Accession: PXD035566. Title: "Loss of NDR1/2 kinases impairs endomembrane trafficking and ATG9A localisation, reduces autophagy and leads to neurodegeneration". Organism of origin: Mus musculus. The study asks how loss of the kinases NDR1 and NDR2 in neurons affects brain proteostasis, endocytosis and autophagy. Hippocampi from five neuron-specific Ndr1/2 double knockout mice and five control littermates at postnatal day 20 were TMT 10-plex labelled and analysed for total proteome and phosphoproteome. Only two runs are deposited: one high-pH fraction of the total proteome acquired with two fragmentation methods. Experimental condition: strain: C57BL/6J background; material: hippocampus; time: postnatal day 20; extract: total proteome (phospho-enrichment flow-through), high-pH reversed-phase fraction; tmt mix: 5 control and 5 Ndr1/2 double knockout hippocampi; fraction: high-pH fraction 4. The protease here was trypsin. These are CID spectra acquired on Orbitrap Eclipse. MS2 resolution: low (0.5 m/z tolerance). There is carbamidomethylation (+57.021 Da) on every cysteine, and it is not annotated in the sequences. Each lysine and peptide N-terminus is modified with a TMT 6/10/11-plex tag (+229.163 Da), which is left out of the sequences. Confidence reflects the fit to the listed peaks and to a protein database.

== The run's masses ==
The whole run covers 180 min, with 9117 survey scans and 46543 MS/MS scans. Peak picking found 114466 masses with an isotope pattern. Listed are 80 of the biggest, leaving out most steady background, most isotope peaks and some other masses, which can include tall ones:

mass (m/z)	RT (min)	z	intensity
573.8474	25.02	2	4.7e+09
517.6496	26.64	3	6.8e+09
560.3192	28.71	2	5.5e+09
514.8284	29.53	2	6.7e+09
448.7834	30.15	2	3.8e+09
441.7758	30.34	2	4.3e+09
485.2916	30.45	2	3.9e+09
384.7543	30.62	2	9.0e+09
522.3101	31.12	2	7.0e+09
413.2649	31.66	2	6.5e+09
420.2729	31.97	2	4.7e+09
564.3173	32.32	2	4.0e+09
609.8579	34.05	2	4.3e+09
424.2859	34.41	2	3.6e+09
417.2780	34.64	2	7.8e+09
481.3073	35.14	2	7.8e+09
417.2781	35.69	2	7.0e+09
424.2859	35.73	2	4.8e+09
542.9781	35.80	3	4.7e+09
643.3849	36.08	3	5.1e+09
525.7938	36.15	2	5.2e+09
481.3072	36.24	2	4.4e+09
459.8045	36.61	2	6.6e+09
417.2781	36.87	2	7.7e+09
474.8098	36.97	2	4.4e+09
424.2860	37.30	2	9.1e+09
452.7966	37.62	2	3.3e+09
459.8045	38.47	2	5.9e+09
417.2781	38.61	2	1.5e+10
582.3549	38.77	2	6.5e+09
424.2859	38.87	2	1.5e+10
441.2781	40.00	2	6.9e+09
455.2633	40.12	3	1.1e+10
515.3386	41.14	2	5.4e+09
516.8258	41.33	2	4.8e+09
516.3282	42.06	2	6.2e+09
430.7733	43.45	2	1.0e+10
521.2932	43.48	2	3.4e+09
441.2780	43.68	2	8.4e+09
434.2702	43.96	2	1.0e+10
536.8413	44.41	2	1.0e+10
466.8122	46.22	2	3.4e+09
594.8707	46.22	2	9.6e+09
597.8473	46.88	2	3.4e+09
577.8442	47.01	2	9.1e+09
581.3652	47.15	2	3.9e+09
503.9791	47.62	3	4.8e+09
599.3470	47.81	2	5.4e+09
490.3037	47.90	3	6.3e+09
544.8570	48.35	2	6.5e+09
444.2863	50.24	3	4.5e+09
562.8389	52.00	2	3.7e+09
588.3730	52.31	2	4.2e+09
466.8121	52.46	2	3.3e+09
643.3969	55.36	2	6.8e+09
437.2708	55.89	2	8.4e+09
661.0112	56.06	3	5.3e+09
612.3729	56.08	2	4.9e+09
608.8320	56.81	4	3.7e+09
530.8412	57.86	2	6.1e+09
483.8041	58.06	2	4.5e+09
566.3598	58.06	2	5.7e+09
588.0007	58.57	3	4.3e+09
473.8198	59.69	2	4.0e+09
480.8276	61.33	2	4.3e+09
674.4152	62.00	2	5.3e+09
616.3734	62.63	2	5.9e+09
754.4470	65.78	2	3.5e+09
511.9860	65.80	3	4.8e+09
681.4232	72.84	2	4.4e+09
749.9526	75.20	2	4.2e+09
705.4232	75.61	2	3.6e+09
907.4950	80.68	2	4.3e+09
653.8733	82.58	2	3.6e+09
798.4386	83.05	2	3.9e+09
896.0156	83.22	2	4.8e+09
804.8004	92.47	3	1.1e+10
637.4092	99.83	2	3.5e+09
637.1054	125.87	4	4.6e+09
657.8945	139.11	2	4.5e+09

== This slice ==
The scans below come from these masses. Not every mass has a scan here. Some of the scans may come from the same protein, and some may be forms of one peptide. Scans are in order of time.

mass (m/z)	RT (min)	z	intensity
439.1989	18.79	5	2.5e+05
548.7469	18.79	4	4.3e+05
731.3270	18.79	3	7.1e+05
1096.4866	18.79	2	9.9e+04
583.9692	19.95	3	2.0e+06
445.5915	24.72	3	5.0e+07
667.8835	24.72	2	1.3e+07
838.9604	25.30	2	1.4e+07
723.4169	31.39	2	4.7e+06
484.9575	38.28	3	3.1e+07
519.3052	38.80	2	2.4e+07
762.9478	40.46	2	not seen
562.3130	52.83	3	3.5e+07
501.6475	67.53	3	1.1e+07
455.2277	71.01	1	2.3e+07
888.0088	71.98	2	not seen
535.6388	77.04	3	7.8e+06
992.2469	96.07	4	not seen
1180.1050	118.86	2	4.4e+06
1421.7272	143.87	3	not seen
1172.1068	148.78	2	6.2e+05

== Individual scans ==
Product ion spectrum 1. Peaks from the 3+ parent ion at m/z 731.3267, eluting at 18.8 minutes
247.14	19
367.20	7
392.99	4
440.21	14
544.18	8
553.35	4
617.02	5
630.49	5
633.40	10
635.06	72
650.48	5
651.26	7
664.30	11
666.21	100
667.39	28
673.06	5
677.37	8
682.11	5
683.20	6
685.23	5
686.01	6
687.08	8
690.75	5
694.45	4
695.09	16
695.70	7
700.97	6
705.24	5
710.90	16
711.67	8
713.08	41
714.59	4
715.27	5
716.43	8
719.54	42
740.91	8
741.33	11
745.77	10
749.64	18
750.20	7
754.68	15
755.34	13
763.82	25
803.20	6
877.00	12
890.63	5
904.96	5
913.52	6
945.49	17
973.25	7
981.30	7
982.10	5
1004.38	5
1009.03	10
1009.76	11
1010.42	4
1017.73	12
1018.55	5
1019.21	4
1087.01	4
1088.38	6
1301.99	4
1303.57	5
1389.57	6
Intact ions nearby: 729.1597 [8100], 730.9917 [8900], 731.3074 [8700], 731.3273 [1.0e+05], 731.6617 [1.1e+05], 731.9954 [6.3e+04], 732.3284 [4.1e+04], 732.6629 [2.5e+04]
Marked peaks: 367.20 (b1); 440.21 (y4); 553.35 (y10++); 666.21 (y6); 667.39 (y6 isotope); 695.09 (b10++); 754.68 (b11-H2O++); 763.82 (b11++); 877.00 (b13++); 913.52 (y16++); 945.49 (b14++ or a6); 973.25 (b6); 1004.38 (y9); 1009.76 (b16++); 1389.57 (b10)
Peptide matches:
* HQCTCGNTNSHPEHAGR	very high, 99%
From: Histone deacetylase 4 (Hdac4, Q6NZM9)

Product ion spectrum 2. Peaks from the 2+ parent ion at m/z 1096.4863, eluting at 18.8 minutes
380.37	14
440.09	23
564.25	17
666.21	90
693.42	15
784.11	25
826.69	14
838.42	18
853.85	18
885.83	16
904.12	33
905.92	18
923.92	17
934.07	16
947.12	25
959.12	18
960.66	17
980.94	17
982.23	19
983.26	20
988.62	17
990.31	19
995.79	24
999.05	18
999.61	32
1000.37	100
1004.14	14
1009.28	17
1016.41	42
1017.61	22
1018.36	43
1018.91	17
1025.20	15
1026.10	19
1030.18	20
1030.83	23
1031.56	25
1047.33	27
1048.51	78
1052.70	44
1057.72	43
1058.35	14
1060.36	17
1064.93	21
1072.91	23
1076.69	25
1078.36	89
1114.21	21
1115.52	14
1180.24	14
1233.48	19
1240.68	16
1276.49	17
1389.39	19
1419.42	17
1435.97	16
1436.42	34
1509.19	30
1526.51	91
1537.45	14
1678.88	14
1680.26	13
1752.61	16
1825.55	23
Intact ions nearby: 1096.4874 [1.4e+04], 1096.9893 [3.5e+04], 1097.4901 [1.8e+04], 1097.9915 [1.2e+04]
Same neutral mass as scan 1, at another charge and at about the same time. The peaks in common include that scan's b10, b16++, y4 and y6.
Marked peaks: 440.09 (y4); 666.21 (y6); 980.94 (b15++); 1009.28 (b16++); 1276.49 (y12); 1389.39 (b10); 1419.42 (y13-NH3); 1436.42 (y13); 1526.51 (b11); 1537.45 (y14); 1752.61 (b13); 1825.55 (y16)
Peptide matches:
* HQCTCGNTNSHPEHAGR	very high, 99%
From: Histone deacetylase 4 (Hdac4, Q6NZM9)

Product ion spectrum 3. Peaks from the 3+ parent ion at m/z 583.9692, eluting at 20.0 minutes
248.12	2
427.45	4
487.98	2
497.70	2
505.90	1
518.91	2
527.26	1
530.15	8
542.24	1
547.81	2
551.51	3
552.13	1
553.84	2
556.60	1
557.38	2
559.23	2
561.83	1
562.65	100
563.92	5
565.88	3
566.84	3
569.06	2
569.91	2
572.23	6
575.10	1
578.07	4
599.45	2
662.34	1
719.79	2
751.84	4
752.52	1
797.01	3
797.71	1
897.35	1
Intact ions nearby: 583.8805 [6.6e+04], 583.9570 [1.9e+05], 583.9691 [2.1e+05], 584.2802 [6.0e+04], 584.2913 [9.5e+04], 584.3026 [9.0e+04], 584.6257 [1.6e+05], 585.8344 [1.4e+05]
Marked peaks: 427.45 (b5++)
Peptide matches:
* RHQSDGNEIAHTR	low, 60%
From: Signal-induced proliferation-associated 1-like protein 1 (Sipa1l1, Q8C0T5), if the peptide is right

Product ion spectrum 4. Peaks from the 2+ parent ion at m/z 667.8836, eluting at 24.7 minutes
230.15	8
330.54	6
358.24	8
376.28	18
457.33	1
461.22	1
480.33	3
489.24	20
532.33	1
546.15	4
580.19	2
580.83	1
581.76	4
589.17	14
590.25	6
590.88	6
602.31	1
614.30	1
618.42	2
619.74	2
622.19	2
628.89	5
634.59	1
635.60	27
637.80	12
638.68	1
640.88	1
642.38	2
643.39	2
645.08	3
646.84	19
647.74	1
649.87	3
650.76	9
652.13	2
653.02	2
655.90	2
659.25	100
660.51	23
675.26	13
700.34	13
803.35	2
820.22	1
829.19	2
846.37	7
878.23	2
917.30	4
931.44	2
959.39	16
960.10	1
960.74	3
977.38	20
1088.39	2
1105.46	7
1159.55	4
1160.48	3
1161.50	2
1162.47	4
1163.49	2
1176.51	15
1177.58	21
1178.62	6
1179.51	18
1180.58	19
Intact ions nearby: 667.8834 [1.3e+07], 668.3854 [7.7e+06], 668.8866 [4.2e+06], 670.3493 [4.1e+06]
Marked peaks: 376.28 (y1); 489.24 (b2); 532.33 (y2); 546.15 (b3); 642.38 (y3-H2O); 659.25 (prec-H2O++); 660.51 (y3); 675.26 (b4); 803.35 (b5); 846.37 (y5); 959.39 (b6); 977.38 (y6)
Peptide matches:
* QMGEQRK	very high, 99%
From: Purine nucleoside phosphorylase (Pnp, P23492)

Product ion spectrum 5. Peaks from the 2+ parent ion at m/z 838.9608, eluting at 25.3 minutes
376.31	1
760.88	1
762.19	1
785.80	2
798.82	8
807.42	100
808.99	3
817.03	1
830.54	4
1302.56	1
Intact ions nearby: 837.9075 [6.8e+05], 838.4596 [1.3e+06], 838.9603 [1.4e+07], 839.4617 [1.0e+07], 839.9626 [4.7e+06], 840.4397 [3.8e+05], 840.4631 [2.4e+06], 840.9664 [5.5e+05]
Marked peaks: 376.31 (y1)
Peptide matches:
* RM[Oxidation]GPGATAGGAEK	low, 60%
From: Ras-related protein Rab-1A (Rab1a, P62821), if the peptide is right

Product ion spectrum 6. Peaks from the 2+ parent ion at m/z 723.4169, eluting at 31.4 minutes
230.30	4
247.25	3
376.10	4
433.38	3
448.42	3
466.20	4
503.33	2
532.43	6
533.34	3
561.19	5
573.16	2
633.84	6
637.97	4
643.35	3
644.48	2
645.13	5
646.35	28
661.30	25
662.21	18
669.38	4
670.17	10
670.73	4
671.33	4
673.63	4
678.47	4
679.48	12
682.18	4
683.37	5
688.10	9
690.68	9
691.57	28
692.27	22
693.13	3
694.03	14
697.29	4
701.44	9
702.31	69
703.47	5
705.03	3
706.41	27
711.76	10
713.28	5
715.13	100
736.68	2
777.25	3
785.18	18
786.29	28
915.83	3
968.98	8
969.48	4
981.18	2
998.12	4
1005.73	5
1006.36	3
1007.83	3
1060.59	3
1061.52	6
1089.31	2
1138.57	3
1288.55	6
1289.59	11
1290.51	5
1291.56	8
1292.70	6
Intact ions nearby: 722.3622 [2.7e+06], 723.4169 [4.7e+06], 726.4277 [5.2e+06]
Marked peaks: 376.10 (y1); 532.43 (y3); 643.35 (y4-H2O); 661.30 (y4); 670.17 (b3); 715.13 (prec-NH3++); 785.18 (b4); 1060.59 (y7)
Peptide matches:
* RFHDEVGK	very high, 99%
From: ADP-ribosylation factor-binding protein GGA1 (Gga1, Q8R0H9)

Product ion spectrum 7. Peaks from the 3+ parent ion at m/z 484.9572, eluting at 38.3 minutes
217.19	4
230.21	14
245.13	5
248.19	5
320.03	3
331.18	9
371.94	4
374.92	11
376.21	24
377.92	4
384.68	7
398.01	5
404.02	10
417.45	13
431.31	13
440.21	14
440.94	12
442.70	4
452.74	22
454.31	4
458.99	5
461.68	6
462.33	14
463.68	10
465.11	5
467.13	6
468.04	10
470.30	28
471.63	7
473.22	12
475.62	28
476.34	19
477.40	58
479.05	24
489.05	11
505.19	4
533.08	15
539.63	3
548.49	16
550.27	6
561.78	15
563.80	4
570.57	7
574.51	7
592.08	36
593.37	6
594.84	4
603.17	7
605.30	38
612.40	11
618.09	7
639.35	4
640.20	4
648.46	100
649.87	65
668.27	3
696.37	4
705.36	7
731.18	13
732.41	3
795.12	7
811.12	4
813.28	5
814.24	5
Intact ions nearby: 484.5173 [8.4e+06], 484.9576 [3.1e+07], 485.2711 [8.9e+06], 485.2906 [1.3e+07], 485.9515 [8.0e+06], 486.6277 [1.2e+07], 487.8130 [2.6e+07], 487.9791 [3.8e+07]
Marked peaks: 374.92 (b4++); 376.21 (y1); 417.45 (y5++); 431.31 (b5++); 452.74 (y6++); 477.40 (y2); 479.05 (prec-H2O+++); 489.05 (b6++); 592.08 (y3); 705.36 (y4)
Peptide matches:
* YRAQLDTK	very high, 99%
From: Signal-induced proliferation-associated 1-like protein 1 (Sipa1l1, Q8C0T5) (or a close relative)

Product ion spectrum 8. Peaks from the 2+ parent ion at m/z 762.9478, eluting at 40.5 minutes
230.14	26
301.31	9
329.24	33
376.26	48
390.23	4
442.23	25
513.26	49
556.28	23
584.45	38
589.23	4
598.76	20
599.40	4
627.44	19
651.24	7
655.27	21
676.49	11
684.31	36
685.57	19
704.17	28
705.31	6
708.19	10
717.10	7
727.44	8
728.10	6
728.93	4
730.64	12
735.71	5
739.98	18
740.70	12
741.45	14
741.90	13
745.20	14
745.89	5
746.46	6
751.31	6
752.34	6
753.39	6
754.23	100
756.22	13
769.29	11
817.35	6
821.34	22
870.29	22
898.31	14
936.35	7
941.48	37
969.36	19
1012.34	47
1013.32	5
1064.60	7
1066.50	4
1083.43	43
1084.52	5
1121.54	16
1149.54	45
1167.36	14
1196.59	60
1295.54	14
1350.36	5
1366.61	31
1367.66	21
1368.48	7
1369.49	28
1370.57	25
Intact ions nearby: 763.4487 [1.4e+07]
Marked peaks: 301.31 (a1); 329.24 (b1); 376.26 (y1); 442.23 (b2); 513.26 (y2); 556.28 (b3); 584.45 (y3); 598.76 (y9++); 599.40 (a4); 627.44 (b4); 655.27 (y4); 751.31 (y5-H2O); 754.23 (prec-H2O++); 756.22 (b5); 769.29 (y5); 870.29 (b6); 898.31 (y6); 941.48 (b7); 969.36 (y7); 1012.34 (b8); 1013.32 (b8 isotope); 1066.50 (y8-NH3); 1083.43 (y8); 1084.52 (y8 isotope); 1121.54 (a9); 1149.54 (b9); 1196.59 (y9)
Peptide matches:
* VINAENAAHK	very high, 99%
From: Signal-induced proliferation-associated 1-like protein 1 (Sipa1l1, Q8C0T5) (or a close relative)

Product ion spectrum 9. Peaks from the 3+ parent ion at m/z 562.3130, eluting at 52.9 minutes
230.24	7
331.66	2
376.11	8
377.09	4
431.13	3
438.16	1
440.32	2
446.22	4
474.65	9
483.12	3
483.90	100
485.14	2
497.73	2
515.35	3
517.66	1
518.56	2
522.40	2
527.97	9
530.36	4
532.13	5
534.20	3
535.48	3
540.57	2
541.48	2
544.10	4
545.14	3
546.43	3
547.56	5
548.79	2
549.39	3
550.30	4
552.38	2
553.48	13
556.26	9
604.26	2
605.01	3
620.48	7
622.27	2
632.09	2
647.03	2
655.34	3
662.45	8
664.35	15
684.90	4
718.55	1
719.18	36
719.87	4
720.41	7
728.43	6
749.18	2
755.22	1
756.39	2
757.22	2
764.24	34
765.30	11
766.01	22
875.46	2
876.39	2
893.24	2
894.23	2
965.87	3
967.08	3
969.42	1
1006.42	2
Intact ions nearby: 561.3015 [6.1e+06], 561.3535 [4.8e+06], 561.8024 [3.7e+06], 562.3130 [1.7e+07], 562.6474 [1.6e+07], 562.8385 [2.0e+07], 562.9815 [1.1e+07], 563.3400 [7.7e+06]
Marked peaks: 376.11 (y1); 440.32 (y5++); 446.22 (b2); 474.65 (y6-H2O++); 483.90 (y6++); 556.26 (prec-H2O+++); 604.26 (b4); 620.48 (y9++); 655.34 (b10++); 662.45 (y3-NH3); 684.90 (y10++); 719.18 (b5); 893.24 (b7)
Peptide matches:
* SETGDSSIFRK	very high, 99%
From: Signal-induced proliferation-associated 1-like protein 1 (Sipa1l1, Q8C0T5)

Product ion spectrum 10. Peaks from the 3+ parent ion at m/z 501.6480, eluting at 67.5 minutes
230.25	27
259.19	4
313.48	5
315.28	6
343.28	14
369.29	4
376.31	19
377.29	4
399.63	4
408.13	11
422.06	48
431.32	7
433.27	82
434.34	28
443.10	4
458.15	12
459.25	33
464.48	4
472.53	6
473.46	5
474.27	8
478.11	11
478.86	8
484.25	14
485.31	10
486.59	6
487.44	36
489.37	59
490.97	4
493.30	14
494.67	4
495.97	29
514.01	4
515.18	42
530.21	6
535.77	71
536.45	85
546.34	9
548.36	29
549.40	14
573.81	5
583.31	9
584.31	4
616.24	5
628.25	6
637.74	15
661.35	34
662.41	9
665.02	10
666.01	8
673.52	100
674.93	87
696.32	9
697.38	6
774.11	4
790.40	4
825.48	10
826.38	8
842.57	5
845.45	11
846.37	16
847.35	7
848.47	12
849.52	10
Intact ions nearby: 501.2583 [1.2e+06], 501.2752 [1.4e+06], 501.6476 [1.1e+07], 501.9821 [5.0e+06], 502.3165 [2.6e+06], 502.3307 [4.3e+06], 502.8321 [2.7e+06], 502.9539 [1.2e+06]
Marked peaks: 315.28 (a1); 343.28 (b1); 376.31 (y1); 377.29 (y1 isotope); 422.06 (b5++); 433.27 (y2); 434.34 (y2 isotope); 495.97 (prec-H2O+++); 535.77 (b7++); 548.36 (y3); 549.40 (y3 isotope); 583.31 (b3-NH3); 584.31 (b3-NH3 isotope); 661.35 (y4); 662.41 (y4 isotope); 790.40 (y5); 825.48 (b5-NH3); 842.57 (b5)
Peptide matches:
* IRTIELDGK	very high, 99%
From: Ras-related protein Rab-1A (Rab1a, P62821) (or a close relative)

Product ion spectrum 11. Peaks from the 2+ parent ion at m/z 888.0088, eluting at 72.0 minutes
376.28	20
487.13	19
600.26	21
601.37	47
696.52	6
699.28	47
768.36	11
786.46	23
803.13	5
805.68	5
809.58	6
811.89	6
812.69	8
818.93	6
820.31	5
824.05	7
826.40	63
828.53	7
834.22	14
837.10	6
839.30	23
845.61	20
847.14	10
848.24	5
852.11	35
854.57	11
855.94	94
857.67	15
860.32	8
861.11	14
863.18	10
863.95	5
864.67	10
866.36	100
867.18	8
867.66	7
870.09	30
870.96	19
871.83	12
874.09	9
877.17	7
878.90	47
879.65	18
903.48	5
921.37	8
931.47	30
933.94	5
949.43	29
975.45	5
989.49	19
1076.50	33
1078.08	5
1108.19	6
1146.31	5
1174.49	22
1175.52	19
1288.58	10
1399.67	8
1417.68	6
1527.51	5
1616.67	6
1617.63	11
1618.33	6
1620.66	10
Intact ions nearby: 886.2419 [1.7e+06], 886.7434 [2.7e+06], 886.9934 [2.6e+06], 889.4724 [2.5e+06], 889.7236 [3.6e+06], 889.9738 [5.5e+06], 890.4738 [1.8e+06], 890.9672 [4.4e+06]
Marked peaks: 376.28 (y1); 487.13 (b2); 600.26 (b3); 601.37 (y3); 699.28 (b4); 768.36 (b5-H2O); 786.46 (b5); 826.40 (y5); 878.90 (prec-H2O++); 921.37 (a6); 931.47 (b6-H2O); 949.43 (b6); 989.49 (y6); 1076.50 (y7); 1174.49 (b8); 1288.58 (y9); 1417.68 (y10)
Peptide matches:
* QELVSYPQPQK	very high, 99%
From: RNA binding motif protein 6 (Rbm6, S4R1W5)

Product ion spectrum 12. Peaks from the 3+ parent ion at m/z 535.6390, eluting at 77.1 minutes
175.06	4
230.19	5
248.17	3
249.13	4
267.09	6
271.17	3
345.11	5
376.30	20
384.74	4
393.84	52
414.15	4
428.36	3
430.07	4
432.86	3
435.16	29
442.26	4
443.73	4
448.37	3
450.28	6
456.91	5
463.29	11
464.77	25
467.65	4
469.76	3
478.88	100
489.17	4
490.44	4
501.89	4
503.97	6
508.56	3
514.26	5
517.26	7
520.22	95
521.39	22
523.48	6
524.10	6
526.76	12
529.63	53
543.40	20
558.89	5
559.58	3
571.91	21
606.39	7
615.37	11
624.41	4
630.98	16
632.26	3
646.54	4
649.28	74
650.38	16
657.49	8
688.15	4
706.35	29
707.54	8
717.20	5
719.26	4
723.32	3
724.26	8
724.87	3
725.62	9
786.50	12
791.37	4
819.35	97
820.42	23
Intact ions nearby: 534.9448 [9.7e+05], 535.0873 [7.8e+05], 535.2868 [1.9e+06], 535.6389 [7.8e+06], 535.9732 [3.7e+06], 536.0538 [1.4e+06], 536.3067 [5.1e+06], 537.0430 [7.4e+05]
Marked peaks: 345.11 (b1); 376.30 (y1); 393.84 (y5++); 450.28 (y6++); 463.29 (y2); 478.88 (b6++); 520.22 (y3); 521.39 (y3 isotope); 529.63 (prec-H2O+++); 543.40 (b7++); 571.91 (b8++); 615.37 (b9++); 630.98 (y9++); 649.28 (y4); 650.38 (y4 isotope); 706.35 (b4); 707.54 (b4 isotope); 786.50 (y5); 819.35 (b5); 820.42 (b5 isotope)
Peptide matches:
* DLTFLHEGSK	very high, 99%
From: Rap guanine nucleotide exchange factor-like 1 (Rapgefl1, Q68EF8)

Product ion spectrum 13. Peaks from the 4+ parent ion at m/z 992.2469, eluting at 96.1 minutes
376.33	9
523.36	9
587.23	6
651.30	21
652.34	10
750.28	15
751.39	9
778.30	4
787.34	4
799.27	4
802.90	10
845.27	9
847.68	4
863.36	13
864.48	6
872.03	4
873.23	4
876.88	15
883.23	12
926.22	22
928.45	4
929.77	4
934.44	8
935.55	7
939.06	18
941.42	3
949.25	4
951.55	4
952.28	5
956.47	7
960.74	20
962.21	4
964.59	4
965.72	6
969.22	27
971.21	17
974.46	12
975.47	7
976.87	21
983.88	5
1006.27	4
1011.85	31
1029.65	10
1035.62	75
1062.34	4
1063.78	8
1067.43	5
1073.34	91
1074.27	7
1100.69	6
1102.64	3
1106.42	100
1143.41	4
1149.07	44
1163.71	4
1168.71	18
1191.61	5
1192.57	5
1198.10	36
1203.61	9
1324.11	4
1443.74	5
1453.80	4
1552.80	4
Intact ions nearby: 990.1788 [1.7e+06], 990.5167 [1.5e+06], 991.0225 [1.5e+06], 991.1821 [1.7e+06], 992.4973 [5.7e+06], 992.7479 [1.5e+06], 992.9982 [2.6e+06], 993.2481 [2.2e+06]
Marked peaks: 376.33 (y1); 523.36 (y2); 651.30 (y3); 652.34 (y3 isotope); 750.28 (y4); 751.39 (y4 isotope); 845.27 (b22+++ or y5-H2O); 863.36 (y5); 864.48 (y5 isotope); 934.44 (y6); 1011.85 (b26+++); 1073.34 (b28+++); 1191.61 (y8); 1192.57 (y8 isotope); 1443.74 (b25-H2O++)
Peptide matches:
* ASFFAASDENHRPLSAASNSDQLEEQALVQM[Oxidation]K	high, 90%
From: Signal-induced proliferation-associated 1-like protein 1 (Sipa1l1, Q8C0T5)

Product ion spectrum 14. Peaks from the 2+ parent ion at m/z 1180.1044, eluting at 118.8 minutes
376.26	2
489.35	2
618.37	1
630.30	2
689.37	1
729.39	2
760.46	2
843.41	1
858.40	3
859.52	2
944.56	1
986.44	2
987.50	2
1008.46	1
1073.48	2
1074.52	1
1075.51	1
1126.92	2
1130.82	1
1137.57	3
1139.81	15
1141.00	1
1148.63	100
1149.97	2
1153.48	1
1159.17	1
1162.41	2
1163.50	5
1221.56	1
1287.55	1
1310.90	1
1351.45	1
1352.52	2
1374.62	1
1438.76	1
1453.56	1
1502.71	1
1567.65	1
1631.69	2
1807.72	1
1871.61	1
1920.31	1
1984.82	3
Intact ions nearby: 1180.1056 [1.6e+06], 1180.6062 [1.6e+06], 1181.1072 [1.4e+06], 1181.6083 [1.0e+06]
Marked peaks: 376.26 (y1); 489.35 (y2); 618.37 (y3); 630.30 (b4); 689.37 (y4); 729.39 (b5); 760.46 (y5); 858.40 (b6); 859.52 (b6 isotope); 986.44 (b7); 987.50 (b7 isotope); 1073.48 (b8); 1074.52 (b8 isotope); 1139.81 (y8); 1141.00 (y8 isotope)
Peptide matches:
* NATNVEQSFMTM[Oxidation]AAEIK	high, 85%
From: Ras-related protein Rab-1A (Rab1a, P62821)

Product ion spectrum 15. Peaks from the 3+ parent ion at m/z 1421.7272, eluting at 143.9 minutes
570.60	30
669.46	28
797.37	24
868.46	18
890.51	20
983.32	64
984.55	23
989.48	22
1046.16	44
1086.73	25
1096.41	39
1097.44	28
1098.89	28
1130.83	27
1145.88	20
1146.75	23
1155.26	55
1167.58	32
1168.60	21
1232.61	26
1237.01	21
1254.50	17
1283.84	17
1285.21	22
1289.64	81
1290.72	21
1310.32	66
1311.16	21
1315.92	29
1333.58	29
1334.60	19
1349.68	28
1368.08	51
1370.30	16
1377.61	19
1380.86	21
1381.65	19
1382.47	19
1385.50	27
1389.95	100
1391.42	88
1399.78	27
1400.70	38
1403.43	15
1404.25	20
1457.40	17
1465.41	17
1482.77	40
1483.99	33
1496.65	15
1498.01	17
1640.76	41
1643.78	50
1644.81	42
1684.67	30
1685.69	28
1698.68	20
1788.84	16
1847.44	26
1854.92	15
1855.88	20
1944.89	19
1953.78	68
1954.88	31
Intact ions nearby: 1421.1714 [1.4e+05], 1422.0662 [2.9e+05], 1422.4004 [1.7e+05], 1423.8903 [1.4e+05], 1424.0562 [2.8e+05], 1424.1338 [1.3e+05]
Marked peaks: 669.46 (b4); 797.37 (b5); 868.46 (b6); 890.51 (y6); 983.32 (b7); 989.48 (y7); 1046.16 (b18++); 1096.41 (b8); 1097.44 (b8 isotope); 1155.26 (y19++); 1167.58 (b9); 1168.60 (b9 isotope); 1232.61 (y10); 1254.50 (y21++ or b10); 1310.32 (b23++); 1333.58 (y11); 1334.60 (y11 isotope); 1349.68 (b11-H2O); 1391.42 (y24++); 1482.77 (b12); 1496.65 (y12); 1640.76 (y29++); 1643.78 (y13); 1644.81 (y13 isotope); 1684.67 (b14); 1685.69 (b14 isotope); 1698.68 (y30++); 1788.84 (y32-H2O++); 1847.44 (y33++); 1854.92 (b16); 1855.88 (b16 isotope); 1944.89 (b35++); 1953.78 (b17); 1954.88 (b17 isotope)
Peptide matches:
* LQVVQADIASIDSDAVVHPTN[Deamidated]TDFYTGGEVGNTLEK	low, 50%
From: Core histone macro-H2A.1 (Macroh2a1, Q9QZQ8), if the peptide is right

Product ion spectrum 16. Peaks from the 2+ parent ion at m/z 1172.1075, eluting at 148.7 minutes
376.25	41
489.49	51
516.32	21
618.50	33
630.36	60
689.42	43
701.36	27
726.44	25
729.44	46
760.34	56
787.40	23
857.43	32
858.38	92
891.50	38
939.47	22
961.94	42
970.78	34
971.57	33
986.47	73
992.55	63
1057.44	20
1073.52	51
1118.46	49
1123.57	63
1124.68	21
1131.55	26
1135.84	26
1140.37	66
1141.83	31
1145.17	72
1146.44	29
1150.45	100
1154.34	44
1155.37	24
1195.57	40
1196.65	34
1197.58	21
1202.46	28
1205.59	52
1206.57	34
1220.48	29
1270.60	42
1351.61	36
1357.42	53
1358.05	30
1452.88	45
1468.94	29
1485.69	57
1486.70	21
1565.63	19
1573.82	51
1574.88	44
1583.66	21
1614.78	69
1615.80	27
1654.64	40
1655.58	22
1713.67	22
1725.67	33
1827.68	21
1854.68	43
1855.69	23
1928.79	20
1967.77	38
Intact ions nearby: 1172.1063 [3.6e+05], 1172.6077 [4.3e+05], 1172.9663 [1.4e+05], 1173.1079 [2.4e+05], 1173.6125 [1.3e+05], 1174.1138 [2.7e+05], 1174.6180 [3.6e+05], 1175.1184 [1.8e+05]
Against scan 14, the neutral mass is about 15.99 Da lighter. Shared peaks include that scan's b6, b7, b8, y1, y2, y3, y4 and y5. Moved by the same mass: that scan's y8 to 1123.57.
Marked peaks: 376.25 (y1); 489.49 (y2); 516.32 (b3); 618.50 (y3); 630.36 (b4); 689.42 (y4); 701.36 (a5); 729.44 (b5); 760.34 (y5); 857.43 (y13++); 858.38 (b6); 891.50 (y6); 986.47 (b7); 992.55 (y7); 1073.52 (b8); 1123.57 (y8); 1124.68 (y8 isotope); 1202.46 (b9-H2O); 1220.48 (b9); 1270.60 (y9); 1351.61 (b10); 1485.69 (y11); 1486.70 (y11 isotope); 1565.63 (b12-H2O); 1583.66 (b12); 1614.78 (y12); 1615.80 (y12 isotope); 1654.64 (b13); 1655.58 (b13 isotope); 1713.67 (y13); 1725.67 (b14); 1854.68 (b15); 1855.69 (b15 isotope); 1928.79 (y15); 1967.77 (b16)
Peptide matches:
* NATNVEQSFMTMAAEIK	very high, 99%
From: Ras-related protein Rab-1A (Rab1a, P62821)

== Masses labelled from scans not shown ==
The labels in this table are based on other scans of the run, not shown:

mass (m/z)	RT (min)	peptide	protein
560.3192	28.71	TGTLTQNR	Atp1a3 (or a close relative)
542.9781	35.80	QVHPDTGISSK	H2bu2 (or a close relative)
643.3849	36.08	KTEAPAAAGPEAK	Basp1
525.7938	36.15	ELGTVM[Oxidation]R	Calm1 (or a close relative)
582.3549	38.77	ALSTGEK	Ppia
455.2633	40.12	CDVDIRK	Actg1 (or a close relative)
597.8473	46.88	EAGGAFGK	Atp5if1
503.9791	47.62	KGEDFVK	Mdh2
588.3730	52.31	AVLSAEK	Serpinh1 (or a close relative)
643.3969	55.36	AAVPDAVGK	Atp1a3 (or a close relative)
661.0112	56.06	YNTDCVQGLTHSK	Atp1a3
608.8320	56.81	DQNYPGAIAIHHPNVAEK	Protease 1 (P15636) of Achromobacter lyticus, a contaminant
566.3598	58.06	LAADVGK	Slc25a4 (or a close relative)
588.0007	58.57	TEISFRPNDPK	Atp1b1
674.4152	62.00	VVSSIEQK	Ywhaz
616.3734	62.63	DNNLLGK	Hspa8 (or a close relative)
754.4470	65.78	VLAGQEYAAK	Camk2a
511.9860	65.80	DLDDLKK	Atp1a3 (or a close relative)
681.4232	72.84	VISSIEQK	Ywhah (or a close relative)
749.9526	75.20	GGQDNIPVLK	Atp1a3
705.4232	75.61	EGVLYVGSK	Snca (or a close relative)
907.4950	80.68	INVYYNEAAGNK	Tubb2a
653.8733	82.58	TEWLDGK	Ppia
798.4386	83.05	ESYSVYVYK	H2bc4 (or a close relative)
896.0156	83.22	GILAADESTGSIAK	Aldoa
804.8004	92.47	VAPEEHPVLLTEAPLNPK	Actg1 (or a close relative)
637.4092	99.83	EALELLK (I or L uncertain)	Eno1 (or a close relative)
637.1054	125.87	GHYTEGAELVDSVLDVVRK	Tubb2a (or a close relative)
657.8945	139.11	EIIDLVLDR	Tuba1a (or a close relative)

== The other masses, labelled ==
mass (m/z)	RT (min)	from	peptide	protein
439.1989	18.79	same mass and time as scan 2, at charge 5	HQCTCGNTNSHPEHAGR	Hdac4
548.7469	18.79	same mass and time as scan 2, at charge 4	HQCTCGNTNSHPEHAGR	Hdac4
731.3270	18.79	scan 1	HQCTCGNTNSHPEHAGR	Hdac4
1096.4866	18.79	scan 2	HQCTCGNTNSHPEHAGR	Hdac4
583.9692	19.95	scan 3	RHQSDGNEIAHTR (uncertain)	Sipa1l1, if the peptide is right
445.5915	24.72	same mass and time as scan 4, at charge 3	QMGEQRK	Pnp
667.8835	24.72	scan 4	QMGEQRK	Pnp
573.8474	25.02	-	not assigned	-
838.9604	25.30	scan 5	RM[Oxidation]GPGATAGGAEK (uncertain)	Rab1a, if the peptide is right
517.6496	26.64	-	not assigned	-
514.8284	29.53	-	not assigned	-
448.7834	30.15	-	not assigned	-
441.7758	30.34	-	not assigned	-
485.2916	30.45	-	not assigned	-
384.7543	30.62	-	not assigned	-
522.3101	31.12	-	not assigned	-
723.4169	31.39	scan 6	RFHDEVGK	Gga1
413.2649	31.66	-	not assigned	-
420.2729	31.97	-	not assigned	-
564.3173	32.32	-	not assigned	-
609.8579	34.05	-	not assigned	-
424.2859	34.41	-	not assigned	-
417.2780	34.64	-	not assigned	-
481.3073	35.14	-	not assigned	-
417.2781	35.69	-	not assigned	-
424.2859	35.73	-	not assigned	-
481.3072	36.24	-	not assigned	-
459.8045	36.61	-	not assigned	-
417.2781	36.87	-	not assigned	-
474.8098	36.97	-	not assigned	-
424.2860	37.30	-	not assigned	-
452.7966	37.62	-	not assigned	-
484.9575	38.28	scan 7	YRAQLDTK	Sipa1l1 (or a close relative)
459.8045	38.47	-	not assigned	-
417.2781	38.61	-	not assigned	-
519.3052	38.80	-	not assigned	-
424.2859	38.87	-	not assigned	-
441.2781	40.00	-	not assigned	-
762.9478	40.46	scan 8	VINAENAAHK	Sipa1l1 (or a close relative)
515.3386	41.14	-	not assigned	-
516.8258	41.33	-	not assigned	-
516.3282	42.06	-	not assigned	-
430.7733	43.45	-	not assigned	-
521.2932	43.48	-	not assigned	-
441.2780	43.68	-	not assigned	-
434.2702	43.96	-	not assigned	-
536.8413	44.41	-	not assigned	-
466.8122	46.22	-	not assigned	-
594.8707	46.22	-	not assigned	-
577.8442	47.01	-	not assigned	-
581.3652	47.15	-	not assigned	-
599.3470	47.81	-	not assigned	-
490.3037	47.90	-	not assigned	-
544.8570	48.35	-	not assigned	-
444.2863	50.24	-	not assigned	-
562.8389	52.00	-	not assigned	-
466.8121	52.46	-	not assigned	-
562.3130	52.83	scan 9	SETGDSSIFRK	Sipa1l1
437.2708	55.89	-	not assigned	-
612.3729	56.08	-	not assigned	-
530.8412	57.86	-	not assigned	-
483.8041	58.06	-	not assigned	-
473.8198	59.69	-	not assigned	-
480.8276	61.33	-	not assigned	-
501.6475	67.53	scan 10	IRTIELDGK	Rab1a (or a close relative)
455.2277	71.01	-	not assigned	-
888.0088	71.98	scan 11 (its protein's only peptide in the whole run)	QELVSYPQPQK	Rbm6 (rests on one peptide)
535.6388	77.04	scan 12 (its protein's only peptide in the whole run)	DLTFLHEGSK	Rapgefl1 (rests on one peptide)
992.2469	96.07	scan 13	ASFFAASDENHRPLSAASNSDQLEEQALVQM[Oxidation]K	Sipa1l1
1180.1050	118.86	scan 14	NATNVEQSFMTM[Oxidation]AAEIK	Rab1a
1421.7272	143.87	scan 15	LQVVQADIASIDSDAVVHPTN[Deamidated]TDFYTGGEVGNTLEK (uncertain)	Macroh2a1, if the peptide is right
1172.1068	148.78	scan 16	NATNVEQSFMTMAAEIK	Rab1a

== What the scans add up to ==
- Scans 7, 8, 9 and 13: 4 peptides of Signal-induced proliferation-associated 1-like protein 1 (Sipa1l1, Q8C0T5). These scans cover residues 288-298, 657-664, 788-797 and 1673-1704 of its 1782 residues. 2 of the peptides could also come from a close relative. Scan 3 may belong here too.
- Scans 10, 14 and 16: 2 peptides of Ras-related protein Rab-1A (Rab1a, P62821). These scans cover residues 50-58 and 157-173 of its 205 residues. 1 of the peptides could also come from a close relative. Scan 5 may belong here too.